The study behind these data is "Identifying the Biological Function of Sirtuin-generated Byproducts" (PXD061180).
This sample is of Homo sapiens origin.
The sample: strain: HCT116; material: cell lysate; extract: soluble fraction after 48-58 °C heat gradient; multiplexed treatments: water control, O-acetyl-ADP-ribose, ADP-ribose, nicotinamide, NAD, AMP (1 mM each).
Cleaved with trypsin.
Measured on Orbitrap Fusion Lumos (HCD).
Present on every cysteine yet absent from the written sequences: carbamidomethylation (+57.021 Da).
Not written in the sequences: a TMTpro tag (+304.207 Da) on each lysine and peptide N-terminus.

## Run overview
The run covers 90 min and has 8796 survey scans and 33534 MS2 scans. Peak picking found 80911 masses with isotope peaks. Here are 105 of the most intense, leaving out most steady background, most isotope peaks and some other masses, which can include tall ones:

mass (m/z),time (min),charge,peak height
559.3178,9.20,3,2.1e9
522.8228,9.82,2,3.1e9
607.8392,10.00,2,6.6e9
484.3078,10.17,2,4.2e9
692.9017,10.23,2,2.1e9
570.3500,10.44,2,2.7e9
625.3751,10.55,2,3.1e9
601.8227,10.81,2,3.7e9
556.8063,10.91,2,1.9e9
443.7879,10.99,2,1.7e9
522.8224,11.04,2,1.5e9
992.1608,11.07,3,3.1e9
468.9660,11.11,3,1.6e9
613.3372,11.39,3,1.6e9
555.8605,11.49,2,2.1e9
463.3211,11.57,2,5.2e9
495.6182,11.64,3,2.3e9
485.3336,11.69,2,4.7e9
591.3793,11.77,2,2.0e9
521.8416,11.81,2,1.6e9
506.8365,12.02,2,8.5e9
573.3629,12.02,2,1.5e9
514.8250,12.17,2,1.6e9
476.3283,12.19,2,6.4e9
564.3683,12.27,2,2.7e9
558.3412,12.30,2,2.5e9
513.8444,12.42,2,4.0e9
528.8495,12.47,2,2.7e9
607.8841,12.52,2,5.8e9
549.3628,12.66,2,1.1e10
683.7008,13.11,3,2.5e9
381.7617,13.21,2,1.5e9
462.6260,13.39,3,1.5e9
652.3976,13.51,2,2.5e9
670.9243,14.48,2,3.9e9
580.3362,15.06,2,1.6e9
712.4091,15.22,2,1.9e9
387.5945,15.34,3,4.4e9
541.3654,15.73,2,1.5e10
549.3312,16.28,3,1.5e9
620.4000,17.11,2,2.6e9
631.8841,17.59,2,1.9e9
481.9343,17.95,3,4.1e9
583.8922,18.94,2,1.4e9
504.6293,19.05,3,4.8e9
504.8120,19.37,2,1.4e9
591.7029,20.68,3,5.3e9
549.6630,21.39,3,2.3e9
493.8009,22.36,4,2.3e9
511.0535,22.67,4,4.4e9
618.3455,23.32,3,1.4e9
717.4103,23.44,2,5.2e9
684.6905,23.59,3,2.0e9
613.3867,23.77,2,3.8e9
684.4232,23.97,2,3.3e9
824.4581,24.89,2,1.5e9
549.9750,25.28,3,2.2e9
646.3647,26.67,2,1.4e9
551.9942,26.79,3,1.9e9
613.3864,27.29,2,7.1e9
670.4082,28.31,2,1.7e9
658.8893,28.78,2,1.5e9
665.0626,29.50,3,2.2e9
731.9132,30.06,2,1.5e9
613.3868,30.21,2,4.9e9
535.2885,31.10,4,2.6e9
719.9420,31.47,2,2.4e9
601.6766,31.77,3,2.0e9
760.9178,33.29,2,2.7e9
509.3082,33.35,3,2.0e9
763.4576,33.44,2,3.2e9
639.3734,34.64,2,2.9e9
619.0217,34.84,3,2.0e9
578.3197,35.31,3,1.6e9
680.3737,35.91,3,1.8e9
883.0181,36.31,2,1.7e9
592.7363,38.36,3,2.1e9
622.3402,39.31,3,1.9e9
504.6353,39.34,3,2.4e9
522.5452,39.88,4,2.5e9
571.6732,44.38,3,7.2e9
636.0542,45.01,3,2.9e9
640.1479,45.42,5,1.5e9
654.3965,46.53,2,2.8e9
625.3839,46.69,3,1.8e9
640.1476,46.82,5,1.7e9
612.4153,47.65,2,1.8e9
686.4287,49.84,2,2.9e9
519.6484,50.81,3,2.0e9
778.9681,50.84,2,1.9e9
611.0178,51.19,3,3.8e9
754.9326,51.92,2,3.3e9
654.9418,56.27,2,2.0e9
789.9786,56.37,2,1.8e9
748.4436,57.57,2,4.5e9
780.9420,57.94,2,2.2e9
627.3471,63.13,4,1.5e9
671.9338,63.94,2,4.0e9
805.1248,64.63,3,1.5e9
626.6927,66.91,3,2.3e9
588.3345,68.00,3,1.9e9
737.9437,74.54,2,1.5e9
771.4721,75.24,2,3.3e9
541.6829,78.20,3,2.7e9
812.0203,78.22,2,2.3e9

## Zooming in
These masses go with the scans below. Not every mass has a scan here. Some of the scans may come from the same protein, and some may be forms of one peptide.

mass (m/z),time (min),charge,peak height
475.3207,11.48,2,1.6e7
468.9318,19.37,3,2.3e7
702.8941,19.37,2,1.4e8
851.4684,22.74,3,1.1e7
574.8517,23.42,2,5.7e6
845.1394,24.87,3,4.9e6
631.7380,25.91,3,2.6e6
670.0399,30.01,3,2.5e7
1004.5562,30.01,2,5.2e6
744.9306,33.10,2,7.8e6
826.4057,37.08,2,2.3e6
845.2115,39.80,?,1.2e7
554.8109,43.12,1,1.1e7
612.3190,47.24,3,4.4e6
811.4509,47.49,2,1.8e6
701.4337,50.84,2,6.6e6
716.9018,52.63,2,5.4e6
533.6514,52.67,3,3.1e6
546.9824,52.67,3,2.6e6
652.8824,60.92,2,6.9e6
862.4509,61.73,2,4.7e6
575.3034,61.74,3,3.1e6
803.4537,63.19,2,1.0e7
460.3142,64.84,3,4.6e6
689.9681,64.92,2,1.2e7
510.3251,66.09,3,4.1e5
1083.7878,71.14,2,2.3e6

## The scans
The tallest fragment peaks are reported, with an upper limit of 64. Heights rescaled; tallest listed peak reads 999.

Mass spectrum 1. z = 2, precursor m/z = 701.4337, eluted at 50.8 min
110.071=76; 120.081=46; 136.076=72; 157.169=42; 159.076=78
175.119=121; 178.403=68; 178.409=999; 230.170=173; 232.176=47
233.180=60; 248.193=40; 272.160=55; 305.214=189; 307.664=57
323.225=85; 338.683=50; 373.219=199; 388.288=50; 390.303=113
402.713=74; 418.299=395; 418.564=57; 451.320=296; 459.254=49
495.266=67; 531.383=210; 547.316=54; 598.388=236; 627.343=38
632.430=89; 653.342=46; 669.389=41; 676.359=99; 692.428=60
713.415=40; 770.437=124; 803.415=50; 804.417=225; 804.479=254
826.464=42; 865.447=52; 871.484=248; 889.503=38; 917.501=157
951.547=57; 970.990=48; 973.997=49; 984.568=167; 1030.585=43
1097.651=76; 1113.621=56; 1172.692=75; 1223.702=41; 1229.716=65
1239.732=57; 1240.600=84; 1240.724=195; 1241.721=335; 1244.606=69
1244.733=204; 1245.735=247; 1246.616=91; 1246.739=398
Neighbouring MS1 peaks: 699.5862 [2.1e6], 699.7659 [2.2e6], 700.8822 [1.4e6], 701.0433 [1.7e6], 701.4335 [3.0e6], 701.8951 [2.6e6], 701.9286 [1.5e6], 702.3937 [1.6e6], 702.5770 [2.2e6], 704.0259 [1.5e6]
Proposed sequence: LITGDFK [99%]
Protein: TELO2-interacting protein 1 homolog (TTI1, O43156)
Ions assigned: imm(F) = 120.081 | int. ITG = 272.160 | intact tag = 305.214 | a1+ = 390.303 | b1+ = 418.299 | y1+ = 451.320 | b2+ = 531.383 | y2+ = 598.388 | b3+ = 632.430 | p-H2O++ = 692.428 | y3+ = 713.415 | y4+ = 770.437 | b5+ = 804.479 | y5+ = 871.484 | b6+ = 951.547 | y6+ = 984.568

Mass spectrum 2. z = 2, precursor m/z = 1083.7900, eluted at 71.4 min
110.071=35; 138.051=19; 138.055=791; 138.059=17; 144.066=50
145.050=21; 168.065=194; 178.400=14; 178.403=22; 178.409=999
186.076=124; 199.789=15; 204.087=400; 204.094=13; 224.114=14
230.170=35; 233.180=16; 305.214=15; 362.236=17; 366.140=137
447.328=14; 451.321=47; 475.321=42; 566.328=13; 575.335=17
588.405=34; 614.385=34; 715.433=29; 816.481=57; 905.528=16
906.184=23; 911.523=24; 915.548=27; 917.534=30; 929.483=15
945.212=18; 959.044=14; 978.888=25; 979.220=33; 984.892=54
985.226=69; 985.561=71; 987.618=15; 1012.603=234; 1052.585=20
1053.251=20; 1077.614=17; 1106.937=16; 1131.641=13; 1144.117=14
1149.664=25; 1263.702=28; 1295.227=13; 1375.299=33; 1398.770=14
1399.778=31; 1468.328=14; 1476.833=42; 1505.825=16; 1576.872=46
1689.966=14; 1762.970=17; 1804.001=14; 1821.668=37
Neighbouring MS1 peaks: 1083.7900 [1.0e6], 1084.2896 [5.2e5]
Proposed sequence: unknown

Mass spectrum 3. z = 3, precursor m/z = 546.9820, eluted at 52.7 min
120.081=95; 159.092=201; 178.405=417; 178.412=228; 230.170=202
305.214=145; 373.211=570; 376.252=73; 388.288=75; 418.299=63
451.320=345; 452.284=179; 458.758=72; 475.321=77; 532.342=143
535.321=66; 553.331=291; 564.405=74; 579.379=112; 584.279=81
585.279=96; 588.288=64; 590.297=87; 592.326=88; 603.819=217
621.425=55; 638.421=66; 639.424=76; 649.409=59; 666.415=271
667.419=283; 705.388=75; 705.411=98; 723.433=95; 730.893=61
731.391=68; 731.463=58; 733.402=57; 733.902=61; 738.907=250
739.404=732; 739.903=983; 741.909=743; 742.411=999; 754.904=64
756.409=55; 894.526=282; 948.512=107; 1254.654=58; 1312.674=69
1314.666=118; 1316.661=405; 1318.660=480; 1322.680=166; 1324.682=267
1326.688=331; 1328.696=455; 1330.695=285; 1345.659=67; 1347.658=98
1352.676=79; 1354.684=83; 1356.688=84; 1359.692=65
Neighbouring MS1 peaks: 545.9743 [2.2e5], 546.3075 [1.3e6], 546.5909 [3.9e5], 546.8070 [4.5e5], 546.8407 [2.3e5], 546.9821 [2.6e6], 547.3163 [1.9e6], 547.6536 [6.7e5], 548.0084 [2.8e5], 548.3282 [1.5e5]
Proposed sequence: FTILDSQGK with a sodium ion in place of a proton (+21.982 Da) (unlocalised) [40%]
Protein: UDP-glucose:glycoprotein glucosyltransferase 1 (UGGT1, Q9NYU2), if the peptide is right
Ions assigned: imm(F) = 120.081 | intact tag = 305.214 | y1+ = 451.320 | b1+ = 452.284 | b2-H2O+ = 535.321 | b2+ = 553.331 | a3+ = 638.421 | b3+ = 666.415 | y4+ = 723.433

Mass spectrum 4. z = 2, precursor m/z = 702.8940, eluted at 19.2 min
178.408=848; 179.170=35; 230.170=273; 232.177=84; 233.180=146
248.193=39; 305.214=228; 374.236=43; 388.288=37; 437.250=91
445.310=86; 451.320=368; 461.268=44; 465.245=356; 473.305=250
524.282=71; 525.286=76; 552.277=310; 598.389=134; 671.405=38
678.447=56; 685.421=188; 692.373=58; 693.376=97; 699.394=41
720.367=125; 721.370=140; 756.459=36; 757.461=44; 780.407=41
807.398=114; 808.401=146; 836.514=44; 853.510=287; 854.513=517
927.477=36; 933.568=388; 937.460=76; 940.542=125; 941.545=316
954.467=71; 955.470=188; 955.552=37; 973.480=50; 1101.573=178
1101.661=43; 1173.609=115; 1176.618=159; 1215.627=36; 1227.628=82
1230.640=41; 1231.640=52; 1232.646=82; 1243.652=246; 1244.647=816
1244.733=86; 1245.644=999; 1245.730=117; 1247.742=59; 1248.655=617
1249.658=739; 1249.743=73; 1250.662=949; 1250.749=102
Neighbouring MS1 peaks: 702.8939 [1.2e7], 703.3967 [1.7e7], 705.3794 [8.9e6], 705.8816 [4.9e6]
Proposed sequence: CSPASFK [99%]
Protein: Importin-5 (IPO5, O00410)
Ions assigned: intact tag = 305.214 | a1+ = 437.250 | y1+ = 451.320 | b1+ = 465.245 | a2+ = 524.282 | b2+ = 552.277 | y2+ = 598.389 | y3+ = 685.421 | a4+ = 692.373 | b4+ = 720.367 | y4+ = 756.459 | b5+ = 807.398 | y5+ = 853.510 | y6+ = 940.542 | b6+ = 954.467

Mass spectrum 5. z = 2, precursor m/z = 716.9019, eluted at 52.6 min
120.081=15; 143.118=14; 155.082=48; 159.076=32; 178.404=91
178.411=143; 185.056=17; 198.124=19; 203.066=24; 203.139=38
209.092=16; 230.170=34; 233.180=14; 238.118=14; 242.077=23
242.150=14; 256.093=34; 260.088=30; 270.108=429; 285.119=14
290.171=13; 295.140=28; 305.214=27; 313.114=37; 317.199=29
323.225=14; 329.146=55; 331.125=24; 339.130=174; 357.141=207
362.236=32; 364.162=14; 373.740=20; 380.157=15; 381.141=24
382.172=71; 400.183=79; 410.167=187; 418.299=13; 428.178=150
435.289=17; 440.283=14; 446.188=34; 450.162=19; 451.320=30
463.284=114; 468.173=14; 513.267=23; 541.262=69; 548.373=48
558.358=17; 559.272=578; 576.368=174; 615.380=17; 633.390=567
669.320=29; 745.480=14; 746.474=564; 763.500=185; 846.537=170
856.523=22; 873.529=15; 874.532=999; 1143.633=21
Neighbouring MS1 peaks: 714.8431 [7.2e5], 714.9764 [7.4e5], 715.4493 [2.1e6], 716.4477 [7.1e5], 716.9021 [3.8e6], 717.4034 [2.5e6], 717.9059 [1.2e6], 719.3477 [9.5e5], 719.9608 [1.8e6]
Proposed sequence: GTLGLQPGDSAL [99%]
Protein: UDP-glucose:glycoprotein glucosyltransferase 1 (UGGT1, Q9NYU2)
Ions assigned: int. PG = 155.082 | int. SA = 159.076 | int. DS-H2O = 185.056 | int. DS = 203.066 | y2+ = 203.139 | int. GDS-H2O = 242.077 | int. LQ = 242.150 | int. GDS = 260.088 | int. PGD = 270.108 | y3+ = 290.171 | intact tag = 305.214 | int. GDSA = 331.125 | int. PGDS = 357.141 | b1+ = 362.236 | int. PGDSA = 428.178 | a2+ = 435.289 | b2+ = 463.284 | y6-H2O+ = 541.262 | a3+ = 548.373 | b3-H2O+ = 558.358 | y6+ = 559.272 | b3+ = 576.368 | b4-H2O+ = 615.380 | b4+ = 633.390 | y7-H2O+ = 669.320 | b5+ = 746.474 | a6+ = 846.537 | b6-H2O+ = 856.523 | b6+ = 874.532 | b9+ = 1143.633

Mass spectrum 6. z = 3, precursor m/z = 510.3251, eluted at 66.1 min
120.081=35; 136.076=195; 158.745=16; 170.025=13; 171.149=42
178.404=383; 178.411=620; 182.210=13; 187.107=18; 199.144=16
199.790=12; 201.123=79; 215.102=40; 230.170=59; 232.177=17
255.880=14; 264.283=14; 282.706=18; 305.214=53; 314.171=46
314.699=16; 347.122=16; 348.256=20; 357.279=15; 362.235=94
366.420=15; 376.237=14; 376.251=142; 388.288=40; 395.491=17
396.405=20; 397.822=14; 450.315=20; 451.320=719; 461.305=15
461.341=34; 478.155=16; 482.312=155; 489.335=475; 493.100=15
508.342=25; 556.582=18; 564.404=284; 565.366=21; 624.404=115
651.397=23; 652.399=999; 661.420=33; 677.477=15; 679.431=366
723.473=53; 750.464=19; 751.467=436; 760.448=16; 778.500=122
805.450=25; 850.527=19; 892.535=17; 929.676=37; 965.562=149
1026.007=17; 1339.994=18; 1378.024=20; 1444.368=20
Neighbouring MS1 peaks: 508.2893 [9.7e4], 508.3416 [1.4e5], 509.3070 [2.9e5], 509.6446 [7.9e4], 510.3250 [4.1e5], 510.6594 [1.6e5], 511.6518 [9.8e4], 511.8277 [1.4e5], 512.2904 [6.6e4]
Proposed sequence: ALYVVDLK [99%]
Protein: UDP-glucose:glycoprotein glucosyltransferase 1 (UGGT1, Q9NYU2) (or a close relative)
Ions assigned: imm(Y) = 136.076 | int. VV-CO = 171.149 | int. VD-CO = 187.107 | int. VV = 199.144 | int. VD = 215.102 | y2++ = 282.706 | intact tag = 305.214 | int. VVD = 314.171 | a1+ = 348.256 | b1+ = 376.251 | y1+ = 451.320 | a2+ = 461.341 | b2+ = 489.335 | y2+ = 564.404 | a3+ = 624.404 | b3+ = 652.399 | y3-H2O+ = 661.420 | y3+ = 679.431 | a4+ = 723.473 | b4+ = 751.467 | y4+ = 778.500 | b5+ = 850.527 | b6+ = 965.562

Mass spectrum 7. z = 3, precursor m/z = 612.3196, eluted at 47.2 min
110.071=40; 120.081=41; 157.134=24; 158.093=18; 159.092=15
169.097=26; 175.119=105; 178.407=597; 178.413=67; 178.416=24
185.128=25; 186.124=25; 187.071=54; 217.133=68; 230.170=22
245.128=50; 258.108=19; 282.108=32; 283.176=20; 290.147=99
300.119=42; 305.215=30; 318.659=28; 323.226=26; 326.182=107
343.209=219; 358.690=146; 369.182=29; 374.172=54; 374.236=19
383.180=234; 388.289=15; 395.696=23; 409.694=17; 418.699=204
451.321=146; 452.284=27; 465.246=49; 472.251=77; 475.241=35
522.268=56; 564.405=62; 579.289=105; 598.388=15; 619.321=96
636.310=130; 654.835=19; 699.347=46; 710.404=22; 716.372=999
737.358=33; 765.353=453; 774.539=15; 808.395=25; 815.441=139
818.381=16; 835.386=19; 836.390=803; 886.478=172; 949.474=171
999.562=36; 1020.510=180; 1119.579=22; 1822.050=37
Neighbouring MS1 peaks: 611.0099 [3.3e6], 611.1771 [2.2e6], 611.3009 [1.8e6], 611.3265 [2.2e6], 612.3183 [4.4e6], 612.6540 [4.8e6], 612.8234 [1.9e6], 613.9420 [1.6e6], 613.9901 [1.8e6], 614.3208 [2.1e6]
Proposed sequence: CGGGEALAVPFEPAR [99%]
Protein: UPF0598 protein C8orf82 (C8orf82, Q6P1X6)
Ions assigned: imm(F) = 120.081 | int. AL-CO = 157.134 | y1-NH3+ = 158.093 | int. PA = 169.097 | y1+ = 175.119 | int. AL = 185.128 | int. GE = 187.071 | int. PF-CO = 217.133 | int. PF = 245.128 | int. GEA = 258.108 | intact tag = 305.215 | y3-NH3+ = 326.182 | y3+ = 343.209 | y6++ = 358.690 | int. PFE = 374.172 | b1+ = 465.246 | y4+ = 472.251 | b2+ = 522.268 | b3+ = 579.289 | y5+ = 619.321 | b4+ = 636.310 | y6-NH3+ = 699.347 | y6+ = 716.372 | a5+ = 737.358 | b5+ = 765.353 | a6+ = 808.395 | y7+ = 815.441 | b6-H2O+ = 818.381 | b6+ = 836.390 | y8+ = 886.478 | b7+ = 949.474 | y9+ = 999.562 | b8+ = 1020.510 | b9+ = 1119.579

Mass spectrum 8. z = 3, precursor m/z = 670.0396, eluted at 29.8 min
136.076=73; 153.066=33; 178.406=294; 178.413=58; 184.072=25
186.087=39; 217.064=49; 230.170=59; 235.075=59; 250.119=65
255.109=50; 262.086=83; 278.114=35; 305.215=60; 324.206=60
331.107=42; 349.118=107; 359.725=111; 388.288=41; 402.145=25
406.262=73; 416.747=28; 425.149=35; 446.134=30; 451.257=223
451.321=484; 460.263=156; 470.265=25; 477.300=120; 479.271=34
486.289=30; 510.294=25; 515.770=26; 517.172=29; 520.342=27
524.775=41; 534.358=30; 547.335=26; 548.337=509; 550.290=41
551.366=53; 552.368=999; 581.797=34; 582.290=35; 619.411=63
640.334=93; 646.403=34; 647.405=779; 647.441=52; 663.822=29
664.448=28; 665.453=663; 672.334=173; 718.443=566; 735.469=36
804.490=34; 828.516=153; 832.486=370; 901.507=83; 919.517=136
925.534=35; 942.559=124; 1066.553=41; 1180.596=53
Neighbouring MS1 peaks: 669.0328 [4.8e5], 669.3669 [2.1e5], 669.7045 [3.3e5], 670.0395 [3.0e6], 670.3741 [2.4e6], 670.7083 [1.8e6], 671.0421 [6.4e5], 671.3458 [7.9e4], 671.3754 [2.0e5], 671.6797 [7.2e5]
Proposed sequence: TAAVANSM[+15.9949]NYLTK [99%]
Protein: UDP-glucose:glycoprotein glucosyltransferase 1 (UGGT1, Q9NYU2)
Ions assigned: imm(Y) = 136.076 | int. AN = 186.087 | int. SM[+15.9949]-H2O = 217.064 | int. SM[+15.9949] = 235.075 | int. NY-CO = 250.119 | int. M[+15.9949]N = 262.086 | int. NY = 278.114 | intact tag = 305.215 | int. NSM[+15.9949]-H2O = 331.107 | int. NSM[+15.9949] = 349.118 | b1+ = 406.262 | int. M[+15.9949]NY = 425.149 | y1+ = 451.321 | b2+ = 477.300 | a3+ = 520.342 | y2-H2O+ = 534.358 | b3+ = 548.337 | y2+ = 552.368 | a4+ = 619.411 | b4+ = 647.405 | y3-H2O+ = 647.441 | y3+ = 665.453 | b5+ = 718.443 | a6+ = 804.490 | y4+ = 828.516 | b6+ = 832.486 | b7-H2O+ = 901.507 | b7+ = 919.517 | y5-NH3+ = 925.534 | y5+ = 942.559 | b8+ = 1066.553 | b9+ = 1180.596

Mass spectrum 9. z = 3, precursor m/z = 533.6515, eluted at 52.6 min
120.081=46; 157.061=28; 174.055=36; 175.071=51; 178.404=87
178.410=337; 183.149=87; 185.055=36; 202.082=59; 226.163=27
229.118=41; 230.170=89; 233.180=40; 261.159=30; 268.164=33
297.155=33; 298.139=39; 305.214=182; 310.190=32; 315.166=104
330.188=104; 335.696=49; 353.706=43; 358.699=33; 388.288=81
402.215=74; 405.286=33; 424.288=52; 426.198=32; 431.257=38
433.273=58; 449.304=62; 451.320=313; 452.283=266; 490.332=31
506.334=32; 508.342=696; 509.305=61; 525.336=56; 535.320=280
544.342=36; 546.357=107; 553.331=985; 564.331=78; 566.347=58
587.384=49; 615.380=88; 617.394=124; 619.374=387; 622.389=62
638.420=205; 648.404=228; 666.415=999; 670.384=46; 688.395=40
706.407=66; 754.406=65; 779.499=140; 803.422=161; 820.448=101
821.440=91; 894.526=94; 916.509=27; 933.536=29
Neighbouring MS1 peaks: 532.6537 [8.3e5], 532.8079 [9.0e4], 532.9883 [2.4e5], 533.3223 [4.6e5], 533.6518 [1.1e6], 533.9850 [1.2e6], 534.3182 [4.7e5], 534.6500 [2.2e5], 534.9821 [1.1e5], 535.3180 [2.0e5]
Proposed sequence: FTILDS[-18.0106]QGK [85%]
Protein: UDP-glucose:glycoprotein glucosyltransferase 1 (UGGT1, Q9NYU2)
Ions assigned: imm(F) = 120.081 | int. DS[-18.0106]-CO = 157.061 | int. DS[-18.0106] = 185.055 | y1++ = 226.163 | int. LD = 229.118 | int. LDS[-18.0106] = 298.139 | intact tag = 305.214 | y3-NH3++ = 310.190 | y5-NH3++ = 402.215 | a1+ = 424.288 | int. LDS[-18.0106]Q = 426.198 | y1+ = 451.320 | b1+ = 452.283 | y2-H2O+ = 490.332 | y2+ = 508.342 | a2+ = 525.336 | b2-H2O+ = 535.320 | b2+ = 553.331 | y3-NH3+ = 619.374 | a3+ = 638.420 | b3-H2O+ = 648.404 | b3+ = 666.415 | y4-NH3+ = 688.395 | b4+ = 779.499 | y5-NH3+ = 803.422 | y5+ = 820.448 | b5+ = 894.526 | y6-NH3+ = 916.509 | y6+ = 933.536

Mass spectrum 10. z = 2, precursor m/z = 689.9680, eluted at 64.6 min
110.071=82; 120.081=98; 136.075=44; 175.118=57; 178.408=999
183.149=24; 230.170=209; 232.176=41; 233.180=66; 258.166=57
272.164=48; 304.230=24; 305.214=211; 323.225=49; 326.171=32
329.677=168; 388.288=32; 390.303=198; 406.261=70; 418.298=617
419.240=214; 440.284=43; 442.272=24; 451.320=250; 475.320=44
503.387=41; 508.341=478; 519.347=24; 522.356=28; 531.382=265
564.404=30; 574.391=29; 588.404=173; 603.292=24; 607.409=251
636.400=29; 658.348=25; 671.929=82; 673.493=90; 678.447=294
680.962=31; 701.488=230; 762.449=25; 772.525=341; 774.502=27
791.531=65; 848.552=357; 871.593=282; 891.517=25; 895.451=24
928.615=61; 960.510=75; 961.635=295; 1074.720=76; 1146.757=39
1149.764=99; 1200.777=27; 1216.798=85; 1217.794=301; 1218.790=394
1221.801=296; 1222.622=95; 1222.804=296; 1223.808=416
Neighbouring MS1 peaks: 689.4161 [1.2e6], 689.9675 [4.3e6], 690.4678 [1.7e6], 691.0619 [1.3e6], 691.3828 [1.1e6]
Proposed sequence: LIGLAVGK [99%]
Protein: Importin-5 (IPO5, O00410)
Ions assigned: intact tag = 305.214 | a1+ = 390.303 | b1+ = 418.298 | y1+ = 451.320 | a2+ = 503.387 | y2+ = 508.341 | b2+ = 531.382 | b3+ = 588.404 | y3+ = 607.409 | a4+ = 673.493 | y4+ = 678.447 | p-H2O++ = 680.962 | b4+ = 701.488 | b5+ = 772.525 | y5-NH3+ = 774.502 | y5+ = 791.531 | y6+ = 848.552 | b6+ = 871.593 | b7+ = 928.615 | y7+ = 961.635

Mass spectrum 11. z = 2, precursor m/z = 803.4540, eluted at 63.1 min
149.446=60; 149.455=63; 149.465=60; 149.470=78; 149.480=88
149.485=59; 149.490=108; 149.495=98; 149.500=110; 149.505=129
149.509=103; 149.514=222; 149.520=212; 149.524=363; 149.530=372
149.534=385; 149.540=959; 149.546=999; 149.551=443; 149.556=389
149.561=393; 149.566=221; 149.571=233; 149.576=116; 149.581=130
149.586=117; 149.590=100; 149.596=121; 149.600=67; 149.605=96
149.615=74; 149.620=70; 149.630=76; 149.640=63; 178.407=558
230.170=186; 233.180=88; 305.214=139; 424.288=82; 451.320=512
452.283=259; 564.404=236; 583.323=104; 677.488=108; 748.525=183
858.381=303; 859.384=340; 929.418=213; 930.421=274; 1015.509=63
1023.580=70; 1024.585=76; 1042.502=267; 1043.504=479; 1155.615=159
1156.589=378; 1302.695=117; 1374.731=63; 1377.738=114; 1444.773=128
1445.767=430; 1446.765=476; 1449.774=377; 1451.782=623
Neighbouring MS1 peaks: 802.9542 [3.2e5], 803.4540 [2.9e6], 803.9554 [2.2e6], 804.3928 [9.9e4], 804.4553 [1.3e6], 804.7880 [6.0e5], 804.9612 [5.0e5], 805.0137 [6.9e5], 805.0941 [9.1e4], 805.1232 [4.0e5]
Proposed sequence: FMCDALIK [99%]
Protein: Importin-5 (IPO5, O00410)
Ions assigned: intact tag = 305.214 | a1+ = 424.288 | y1+ = 451.320 | b1+ = 452.283 | y2+ = 564.404 | b2+ = 583.323 | y3+ = 677.488 | y4+ = 748.525 | b4+ = 858.381 | b5+ = 929.418 | y6+ = 1023.580 | y6+ isotope = 1024.585 | b6+ = 1042.502

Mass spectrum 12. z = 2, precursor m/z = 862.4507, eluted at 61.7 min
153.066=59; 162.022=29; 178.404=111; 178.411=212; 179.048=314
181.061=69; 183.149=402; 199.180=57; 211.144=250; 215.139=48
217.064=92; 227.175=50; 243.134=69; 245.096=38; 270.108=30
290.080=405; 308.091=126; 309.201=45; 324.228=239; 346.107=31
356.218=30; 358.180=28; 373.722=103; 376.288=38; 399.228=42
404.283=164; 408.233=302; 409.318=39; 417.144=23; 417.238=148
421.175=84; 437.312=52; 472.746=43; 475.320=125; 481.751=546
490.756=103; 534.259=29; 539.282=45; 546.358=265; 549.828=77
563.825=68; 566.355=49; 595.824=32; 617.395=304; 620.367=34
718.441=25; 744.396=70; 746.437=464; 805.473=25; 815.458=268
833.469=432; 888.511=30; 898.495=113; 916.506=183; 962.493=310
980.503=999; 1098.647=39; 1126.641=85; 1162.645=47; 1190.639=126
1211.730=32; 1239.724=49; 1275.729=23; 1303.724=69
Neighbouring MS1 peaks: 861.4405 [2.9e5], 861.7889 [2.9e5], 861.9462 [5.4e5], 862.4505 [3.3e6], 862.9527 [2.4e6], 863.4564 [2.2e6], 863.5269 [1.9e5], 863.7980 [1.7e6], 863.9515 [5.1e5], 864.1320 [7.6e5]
Proposed sequence: VAAAESM[+15.9949]PLLLEC [99%]
Protein: Importin-5 (IPO5, O00410)
Ions assigned: y1+ = 179.048 | int. PL-CO = 183.149 | int. LL-CO = 199.180 | int. PL = 211.144 | int. LE-CO = 215.139 | int. LL = 227.175 | int. LE = 243.134 | int. M[+15.9949]P = 245.096 | y2-H2O+ = 290.080 | y2+ = 308.091 | int. PLL = 324.228 | int. LLE = 356.218 | int. M[+15.9949]PL = 358.180 | a1+ = 376.288 | b1+ = 404.283 | y3+ = 421.175 | int. PLLL = 437.312 | b2+ = 475.320 | y4+ = 534.259 | b3+ = 546.358 | int. PLLLE = 566.355 | b4+ = 617.395 | a5+ = 718.441 | y6+ = 744.396 | b5+ = 746.437 | a6+ = 805.473 | b6-H2O+ = 815.458 | b6+ = 833.469 | b7-CH4SO+ = 916.506 | b7-H2O+ = 962.493 | b7+ = 980.503 | b9-CH4SO+ = 1126.641 | a9+ = 1162.645 | b9+ = 1190.639 | b10-CH4SO+ = 1239.724 | a10+ = 1275.729 | b10+ = 1303.724

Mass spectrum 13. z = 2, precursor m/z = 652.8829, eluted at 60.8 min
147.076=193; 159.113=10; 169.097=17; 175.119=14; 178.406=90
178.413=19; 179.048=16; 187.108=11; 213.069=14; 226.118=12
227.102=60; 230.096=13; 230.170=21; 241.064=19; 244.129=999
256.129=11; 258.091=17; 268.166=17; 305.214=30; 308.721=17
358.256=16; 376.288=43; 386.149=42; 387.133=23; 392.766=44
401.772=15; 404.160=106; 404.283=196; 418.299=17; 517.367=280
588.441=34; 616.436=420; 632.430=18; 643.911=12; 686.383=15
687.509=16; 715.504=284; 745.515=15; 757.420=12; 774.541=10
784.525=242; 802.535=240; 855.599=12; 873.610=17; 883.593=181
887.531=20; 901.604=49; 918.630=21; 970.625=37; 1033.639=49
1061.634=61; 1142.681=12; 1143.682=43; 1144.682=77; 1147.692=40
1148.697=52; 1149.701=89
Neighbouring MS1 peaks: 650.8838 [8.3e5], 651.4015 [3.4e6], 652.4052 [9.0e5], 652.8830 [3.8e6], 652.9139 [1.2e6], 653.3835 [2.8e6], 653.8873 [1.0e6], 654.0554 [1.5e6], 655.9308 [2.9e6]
Proposed sequence: VLVVSVCPQ [99%]
Protein: Nuclear prelamin A recognition factor (NARF, Q9UHQ1)
Ions assigned: y1+ = 147.076 | int. VS-CO = 159.113 | int. VS-H2O = 169.097 | int. VS = 187.108 | y2-H2O+ = 226.118 | y2-NH3+ = 227.102 | int. CP-CO = 230.096 | y2+ = 244.129 | int. CP = 258.091 | intact tag = 305.214 | a1+ = 376.288 | y3-H2O+ = 386.149 | y3-NH3+ = 387.133 | y3+ = 404.160 | b1+ = 404.283 | b2+ = 517.367 | a3+ = 588.441 | b3+ = 616.436 | a4+ = 687.509 | b4+ = 715.504 | a5+ = 774.541 | b5-H2O+ = 784.525 | b5+ = 802.535 | a6+ = 873.610 | b6-H2O+ = 883.593 | b6+ = 901.604 | a7+ = 1033.639 | b7+ = 1061.634

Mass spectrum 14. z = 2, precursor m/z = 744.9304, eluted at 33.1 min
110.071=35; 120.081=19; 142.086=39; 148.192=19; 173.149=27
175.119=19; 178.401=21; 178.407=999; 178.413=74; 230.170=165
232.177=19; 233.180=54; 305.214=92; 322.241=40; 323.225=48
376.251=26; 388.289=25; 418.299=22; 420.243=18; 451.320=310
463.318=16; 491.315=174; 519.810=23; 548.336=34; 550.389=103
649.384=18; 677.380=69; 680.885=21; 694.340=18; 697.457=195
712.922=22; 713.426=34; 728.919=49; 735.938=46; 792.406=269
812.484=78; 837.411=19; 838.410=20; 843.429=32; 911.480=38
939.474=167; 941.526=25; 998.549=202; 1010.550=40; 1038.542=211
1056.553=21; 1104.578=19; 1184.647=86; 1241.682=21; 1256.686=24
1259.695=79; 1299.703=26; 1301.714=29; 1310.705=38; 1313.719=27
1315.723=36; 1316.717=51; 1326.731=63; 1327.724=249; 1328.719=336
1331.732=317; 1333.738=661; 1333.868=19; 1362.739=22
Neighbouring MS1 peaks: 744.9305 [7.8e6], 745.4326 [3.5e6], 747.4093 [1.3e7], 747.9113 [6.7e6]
Proposed sequence: no peptide assigned

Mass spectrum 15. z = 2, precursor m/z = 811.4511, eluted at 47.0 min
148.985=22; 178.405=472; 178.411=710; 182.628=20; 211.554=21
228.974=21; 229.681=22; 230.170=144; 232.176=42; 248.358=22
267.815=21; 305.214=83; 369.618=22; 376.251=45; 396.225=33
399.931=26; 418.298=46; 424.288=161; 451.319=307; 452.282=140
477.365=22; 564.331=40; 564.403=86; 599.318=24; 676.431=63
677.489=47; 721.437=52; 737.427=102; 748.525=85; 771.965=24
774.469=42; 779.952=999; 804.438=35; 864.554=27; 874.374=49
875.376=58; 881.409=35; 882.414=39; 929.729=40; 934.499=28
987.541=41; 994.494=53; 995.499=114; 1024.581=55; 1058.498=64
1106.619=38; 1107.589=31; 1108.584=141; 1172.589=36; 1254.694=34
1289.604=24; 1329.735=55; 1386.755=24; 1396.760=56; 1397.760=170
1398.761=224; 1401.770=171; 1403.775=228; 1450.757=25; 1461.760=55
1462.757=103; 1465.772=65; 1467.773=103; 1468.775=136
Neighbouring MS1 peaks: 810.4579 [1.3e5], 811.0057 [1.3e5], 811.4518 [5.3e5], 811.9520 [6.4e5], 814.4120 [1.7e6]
Against scan 11, the neutral mass is about 15.99 Da heavier. Recurring here: that scan's b1+, y1+, y2+, y3+ and y4+. Moved by the same mass: scan 11's b2+ to 599.318, b4+ to 874.374, b6+ to 1058.498.
Proposed sequence: FM[+15.9949]CDALIK [99%]
Protein: Importin-5 (IPO5, O00410)
Ions assigned: intact tag = 305.214 | a1+ = 424.288 | y1+ = 451.319 | b1+ = 452.282 | y2+ = 564.403 | b2+ = 599.318 | y3+ = 677.489 | y4+ = 748.525 | b4+ = 874.374 | b5-CH4SO+ = 881.409 | b5-CH4SO+ isotope = 882.414 | b6-CH4SO+ = 994.494 | b6+ = 1058.498 | y7-CH4SO+ = 1106.619 | b7-CH4SO+ = 1107.589

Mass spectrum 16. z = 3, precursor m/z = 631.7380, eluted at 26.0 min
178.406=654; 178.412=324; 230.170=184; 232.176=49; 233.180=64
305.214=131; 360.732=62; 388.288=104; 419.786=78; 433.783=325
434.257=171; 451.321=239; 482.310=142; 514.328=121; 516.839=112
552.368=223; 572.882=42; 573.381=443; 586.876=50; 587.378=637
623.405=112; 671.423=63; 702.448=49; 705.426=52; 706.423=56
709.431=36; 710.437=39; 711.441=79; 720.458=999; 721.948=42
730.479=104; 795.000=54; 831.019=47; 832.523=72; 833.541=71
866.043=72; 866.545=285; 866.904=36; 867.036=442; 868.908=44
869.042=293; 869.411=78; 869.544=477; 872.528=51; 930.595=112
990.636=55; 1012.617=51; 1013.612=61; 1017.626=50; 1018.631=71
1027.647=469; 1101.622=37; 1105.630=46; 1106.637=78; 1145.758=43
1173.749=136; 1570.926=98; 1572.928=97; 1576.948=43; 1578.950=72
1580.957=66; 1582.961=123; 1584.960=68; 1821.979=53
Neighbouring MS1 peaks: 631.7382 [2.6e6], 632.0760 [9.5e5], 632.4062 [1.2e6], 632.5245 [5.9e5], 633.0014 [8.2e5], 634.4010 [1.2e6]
Proposed sequence: EKPPLPATK [99%]
Protein: Peroxisome proliferator-activated receptor gamma coactivator-related protein 1 (PPRC1, Q5VV67)
Ions assigned: intact tag = 305.214 | y4++ = 360.732 | b2++ = 433.783 | b1+ = 434.257 | y1+ = 451.321 | b3++ = 482.310 | y7++ = 514.328 | y2+ = 552.368 | b5++ = 587.378 | y3+ = 623.405 | b7++ = 671.423 | y4-H2O+ = 702.448 | y4+ = 720.458 | b8++ = 721.948 | y8++ = 730.479 | y5+ = 833.541 | y6+ = 930.595 | y7+ = 1027.647 | a5+ = 1145.758 | b5+ = 1173.749

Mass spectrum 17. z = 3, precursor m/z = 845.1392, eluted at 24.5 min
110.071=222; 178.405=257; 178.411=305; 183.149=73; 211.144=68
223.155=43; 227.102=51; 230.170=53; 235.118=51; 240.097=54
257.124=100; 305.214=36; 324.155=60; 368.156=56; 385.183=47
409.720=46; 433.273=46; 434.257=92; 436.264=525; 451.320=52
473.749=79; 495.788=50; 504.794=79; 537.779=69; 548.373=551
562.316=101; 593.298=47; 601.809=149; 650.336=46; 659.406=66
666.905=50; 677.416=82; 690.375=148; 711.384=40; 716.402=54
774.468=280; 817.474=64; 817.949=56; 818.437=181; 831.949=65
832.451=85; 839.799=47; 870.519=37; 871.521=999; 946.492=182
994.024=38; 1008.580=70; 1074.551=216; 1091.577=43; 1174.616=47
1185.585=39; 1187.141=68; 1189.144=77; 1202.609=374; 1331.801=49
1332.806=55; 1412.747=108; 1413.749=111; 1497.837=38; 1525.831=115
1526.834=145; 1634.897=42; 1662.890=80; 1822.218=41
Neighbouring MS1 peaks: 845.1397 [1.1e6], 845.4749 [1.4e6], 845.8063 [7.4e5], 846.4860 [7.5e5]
Proposed sequence: EQQQQQQPLLHPPEPK [99%]
Protein: Insulin receptor substrate 1 (IRS1, P35568)
Ions assigned: imm(H) = 110.071 | int. PL-CO = 183.149 | int. PL = 211.144 | int. PE = 227.102 | int. HP = 235.118 | int. QQ = 257.124 | intact tag = 305.214 | int. PPE = 324.155 | int. QQQ = 385.183 | b1+ = 434.257 | y5++ = 436.264 | y1+ = 451.320 | y6-H2O++ = 495.788 | y6++ = 504.794 | y2+ = 548.373 | b2+ = 562.316 | y3-H2O+ = 659.406 | y3+ = 677.416 | b3+ = 690.375 | y4+ = 774.468 | b4+ = 818.437 | b11++ = 831.949 | b11++ isotope = 832.451 | y5+ = 871.521 | b5+ = 946.492 | y6+ = 1008.580 | b6+ = 1074.551 | a7+ = 1174.616 | b7-NH3+ = 1185.585 | b7+ = 1202.609 | y9+ = 1331.801 | y9+ isotope = 1332.806 | b9+ = 1412.747 | b9+ isotope = 1413.749 | a10+ = 1497.837 | b10+ = 1525.831 | b10+ isotope = 1526.834 | a11+ = 1634.897 | b11+ = 1662.890

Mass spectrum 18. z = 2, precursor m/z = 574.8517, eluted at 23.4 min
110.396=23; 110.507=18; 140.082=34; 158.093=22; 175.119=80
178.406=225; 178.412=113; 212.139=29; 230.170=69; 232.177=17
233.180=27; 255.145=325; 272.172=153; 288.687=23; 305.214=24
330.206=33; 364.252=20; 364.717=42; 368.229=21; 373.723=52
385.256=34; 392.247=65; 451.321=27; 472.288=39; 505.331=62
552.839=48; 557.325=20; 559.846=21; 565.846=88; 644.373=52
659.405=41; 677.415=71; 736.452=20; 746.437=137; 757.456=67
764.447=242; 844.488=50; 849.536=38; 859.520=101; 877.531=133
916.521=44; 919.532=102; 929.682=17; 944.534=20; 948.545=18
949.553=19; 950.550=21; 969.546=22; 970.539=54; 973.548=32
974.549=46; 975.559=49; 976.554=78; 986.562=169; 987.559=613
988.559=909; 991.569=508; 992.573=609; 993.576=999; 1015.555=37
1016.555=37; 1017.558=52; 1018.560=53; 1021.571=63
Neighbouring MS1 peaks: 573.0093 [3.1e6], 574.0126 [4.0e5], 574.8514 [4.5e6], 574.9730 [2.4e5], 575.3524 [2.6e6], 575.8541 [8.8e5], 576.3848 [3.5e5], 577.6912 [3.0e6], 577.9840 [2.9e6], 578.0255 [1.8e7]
Proposed sequence: SLATSLPR [99%]
Protein: TELO2-interacting protein 1 homolog (TTI1, O43156)
Ions assigned: y1-NH3+ = 158.093 | y1+ = 175.119 | y2-NH3+ = 255.145 | y2+ = 272.172 | intact tag = 305.214 | a1+ = 364.252 | y3-NH3+ = 368.229 | y3+ = 385.256 | b1+ = 392.247 | y4+ = 472.288 | b2+ = 505.331 | p-H2O++ = 565.846 | y6+ = 644.373 | b4-H2O+ = 659.405 | b4+ = 677.415 | a5+ = 736.452 | b5-H2O+ = 746.437 | y7+ = 757.456 | b5+ = 764.447 | a6+ = 849.536 | b6-H2O+ = 859.520 | b6+ = 877.531

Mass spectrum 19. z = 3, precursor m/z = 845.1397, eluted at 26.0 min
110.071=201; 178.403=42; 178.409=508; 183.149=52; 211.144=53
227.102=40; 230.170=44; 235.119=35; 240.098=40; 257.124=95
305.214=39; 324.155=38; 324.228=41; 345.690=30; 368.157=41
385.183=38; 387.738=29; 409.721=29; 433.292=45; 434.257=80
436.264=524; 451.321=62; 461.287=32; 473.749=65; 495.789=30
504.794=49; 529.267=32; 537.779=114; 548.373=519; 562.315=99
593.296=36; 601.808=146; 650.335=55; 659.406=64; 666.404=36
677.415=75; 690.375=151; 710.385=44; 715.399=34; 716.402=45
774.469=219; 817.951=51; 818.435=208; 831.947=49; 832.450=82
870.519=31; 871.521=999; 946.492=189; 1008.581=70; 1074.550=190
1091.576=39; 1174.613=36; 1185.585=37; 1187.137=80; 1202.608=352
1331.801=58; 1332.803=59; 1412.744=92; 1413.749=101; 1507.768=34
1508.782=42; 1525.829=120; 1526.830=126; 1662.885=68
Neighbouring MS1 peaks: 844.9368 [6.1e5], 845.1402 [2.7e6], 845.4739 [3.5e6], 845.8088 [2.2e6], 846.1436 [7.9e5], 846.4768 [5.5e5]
Same precursor as scan 17, but 2 min later. The peaks in common include that scan's y2+, y3+, y4+, y5+, y5++, y6+, y6++ and y9+.
Proposed sequence: EQQQQQQPLLHPPEPK [99%]
Protein: Insulin receptor substrate 1 (IRS1, P35568)
Ions assigned: imm(H) = 110.071 | int. PL-CO = 183.149 | int. PL = 211.144 | int. PE = 227.102 | int. HP = 235.119 | int. QQ = 257.124 | intact tag = 305.214 | int. PPE = 324.155 | int. PLL = 324.228 | int. QQQ = 385.183 | y4++ = 387.738 | b1+ = 434.257 | y5++ = 436.264 | y1+ = 451.321 | int. PLLH = 461.287 | y6-H2O++ = 495.789 | y6++ = 504.794 | y2+ = 548.373 | b2+ = 562.315 | y3-H2O+ = 659.406 | y9++ = 666.404 | y3+ = 677.415 | b3+ = 690.375 | y4+ = 774.469 | b4+ = 818.435 | b11++ = 831.947 | b11++ isotope = 832.450 | y5+ = 871.521 | b5+ = 946.492 | y6+ = 1008.581 | b6+ = 1074.550 | a7+ = 1174.613 | b7-NH3+ = 1185.585 | b7+ = 1202.608 | y9+ = 1331.801 | y9+ isotope = 1332.803 | b9+ = 1412.744 | b9+ isotope = 1413.749 | b10+ = 1525.829 | b10+ isotope = 1526.830 | b11+ = 1662.885

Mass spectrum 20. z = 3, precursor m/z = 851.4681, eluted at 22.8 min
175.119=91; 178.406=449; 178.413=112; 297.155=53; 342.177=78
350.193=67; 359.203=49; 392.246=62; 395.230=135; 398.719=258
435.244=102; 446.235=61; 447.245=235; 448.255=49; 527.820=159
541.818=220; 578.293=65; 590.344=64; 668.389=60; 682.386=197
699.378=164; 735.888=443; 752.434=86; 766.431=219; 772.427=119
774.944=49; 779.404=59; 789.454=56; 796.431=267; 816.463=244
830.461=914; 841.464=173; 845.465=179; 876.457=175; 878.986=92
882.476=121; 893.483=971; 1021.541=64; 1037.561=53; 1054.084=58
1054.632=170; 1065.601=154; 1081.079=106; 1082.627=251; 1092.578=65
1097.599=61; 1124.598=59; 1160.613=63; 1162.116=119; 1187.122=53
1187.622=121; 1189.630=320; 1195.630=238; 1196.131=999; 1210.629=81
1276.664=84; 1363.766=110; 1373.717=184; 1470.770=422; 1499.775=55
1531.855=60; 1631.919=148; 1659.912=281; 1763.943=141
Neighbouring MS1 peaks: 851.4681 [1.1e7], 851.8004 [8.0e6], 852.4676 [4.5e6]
Proposed sequence: SSGPRPPVPPSPAQPPPGVSPSR [99%]
Protein: Adapter molecule crk (CRK, P46108)
Ions assigned: y1+ = 175.119 | int. PAQ = 297.155 | y3-NH3+ = 342.177 | y7++ = 350.193 | y3+ = 359.203 | b1+ = 392.246 | b5++ = 395.230 | y8++ = 398.719 | b6-NH3++ = 435.244 | y4+ = 446.235 | y9++ = 447.245 | int. PPPGV = 448.255 | b8++ = 541.818 | int. PPSPAQ = 578.293 | b9++ = 590.344 | b11++ = 682.386 | y7+ = 699.378 | y15++ = 735.888 | b13++ = 766.431 | b5-NH3+ = 772.427 | y8-NH3+ = 779.404 | b5+ = 789.454 | y8+ = 796.431 | b14++ = 830.461 | p-H2O+++ = 845.465 | y9-NH3+ = 876.457 | b15++ = 878.986 | y18++ = 882.476 | y9+ = 893.483 | y10+ = 1021.541 | y21++ = 1037.561 | b19++ = 1054.084 | a8+ = 1054.632 | b8-NH3+ = 1065.601 | y22++ = 1081.079 | b8+ = 1082.627 | y11+ = 1092.578 | b20++ = 1097.599 | y12+ = 1189.630 | y13+ = 1276.664 | b11+ = 1363.766 | y14+ = 1373.717 | y15+ = 1470.770 | b13+ = 1531.855 | a14+ = 1631.919 | b14+ = 1659.912 | y18+ = 1763.943

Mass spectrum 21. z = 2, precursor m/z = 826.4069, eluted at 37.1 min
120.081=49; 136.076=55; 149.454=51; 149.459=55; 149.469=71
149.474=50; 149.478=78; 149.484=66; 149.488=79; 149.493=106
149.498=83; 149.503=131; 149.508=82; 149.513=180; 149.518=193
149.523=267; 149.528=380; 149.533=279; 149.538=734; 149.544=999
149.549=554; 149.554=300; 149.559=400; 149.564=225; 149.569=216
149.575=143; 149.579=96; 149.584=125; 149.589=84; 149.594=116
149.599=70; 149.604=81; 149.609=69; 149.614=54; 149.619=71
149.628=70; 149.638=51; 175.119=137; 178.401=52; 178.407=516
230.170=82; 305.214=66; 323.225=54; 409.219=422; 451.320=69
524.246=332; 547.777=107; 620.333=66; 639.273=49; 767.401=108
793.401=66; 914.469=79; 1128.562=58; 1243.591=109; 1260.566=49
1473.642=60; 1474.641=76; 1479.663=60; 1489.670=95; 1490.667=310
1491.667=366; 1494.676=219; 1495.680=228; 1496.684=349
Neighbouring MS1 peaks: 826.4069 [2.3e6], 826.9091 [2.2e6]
Proposed sequence: SNNFFVDDYAR [90%]
Protein: UDP-glucose:glycoprotein glucosyltransferase 1 (UGGT1, Q9NYU2)
Ions assigned: imm(F) = 120.081 | imm(Y) = 136.076 | y1+ = 175.119 | intact tag = 305.214 | y3+ = 409.219 | y4+ = 524.246 | b3+ = 620.333 | y5+ = 639.273 | b4+ = 767.401 | b5+ = 914.469 | b7+ = 1128.562 | b8+ = 1243.591 | y10+ = 1260.566

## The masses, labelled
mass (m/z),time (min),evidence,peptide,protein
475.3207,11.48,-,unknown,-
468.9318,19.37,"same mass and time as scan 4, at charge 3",CSPASFK,IPO5
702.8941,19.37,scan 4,CSPASFK,IPO5
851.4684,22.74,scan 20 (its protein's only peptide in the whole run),SSGPRPPVPPSPAQPPPGVSPSR,CRK (rests on one peptide)
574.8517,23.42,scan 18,SLATSLPR,TTI1
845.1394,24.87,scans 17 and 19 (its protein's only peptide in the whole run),EQQQQQQPLLHPPEPK,IRS1 (rests on one peptide)
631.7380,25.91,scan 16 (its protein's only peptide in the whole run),EKPPLPATK,PPRC1 (rests on one peptide)
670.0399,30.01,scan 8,TAAVANSM[+15.9949]NYLTK,UGGT1
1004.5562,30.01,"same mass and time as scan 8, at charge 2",TAAVANSM[+15.9949]NYLTK,UGGT1
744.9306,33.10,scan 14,unknown,-
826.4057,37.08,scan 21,SNNFFVDDYAR,UGGT1
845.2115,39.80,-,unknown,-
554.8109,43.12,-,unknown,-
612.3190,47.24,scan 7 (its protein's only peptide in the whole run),CGGGEALAVPFEPAR,C8orf82 (rests on one peptide)
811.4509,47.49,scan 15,FM[+15.9949]CDALIK,IPO5
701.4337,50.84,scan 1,LITGDFK,TTI1
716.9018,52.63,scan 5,GTLGLQPGDSAL,UGGT1
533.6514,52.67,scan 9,FTILDS[-18.0106]QGK,UGGT1
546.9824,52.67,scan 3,FTILDSQGK with a sodium ion in place of a proton (+21.982 Da) (unlocalised) (only a guess),"UGGT1, if the peptide is right"
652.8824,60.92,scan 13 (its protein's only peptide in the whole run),VLVVSVCPQ,NARF (rests on one peptide)
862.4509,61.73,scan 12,VAAAESM[+15.9949]PLLLEC,IPO5
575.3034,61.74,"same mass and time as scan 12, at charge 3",VAAAESM[+15.9949]PLLLEC,IPO5
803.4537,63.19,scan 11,FMCDALIK,IPO5
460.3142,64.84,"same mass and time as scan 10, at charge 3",LIGLAVGK,IPO5
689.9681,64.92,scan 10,LIGLAVGK,IPO5
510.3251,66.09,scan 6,ALYVVDLK,UGGT1 (or a close relative)
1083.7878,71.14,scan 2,unknown,-

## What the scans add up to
- Scans 1 and 18: 2 peptides of TELO2-interacting protein 1 homolog (TTI1, O43156). These scans cover residues 220-226 and 380-387 of its 1089 residues.
- Scans 4, 10, 11, 12 and 15: 4 peptides of Importin-5 (IPO5, O00410). These scans cover residues 563-570, 721-733, 748-755 and 895-901 of its 1097 residues.
- Scans 5, 6, 8, 9 and 21: 5 peptides of UDP-glucose:glycoprotein glucosyltransferase 1 (UGGT1, Q9NYU2). These scans cover residues 382-393, 712-744 and 1416-1423 of its 1555 residues. 1 of the peptides could also come from a close relative. Scan 3 may belong here too.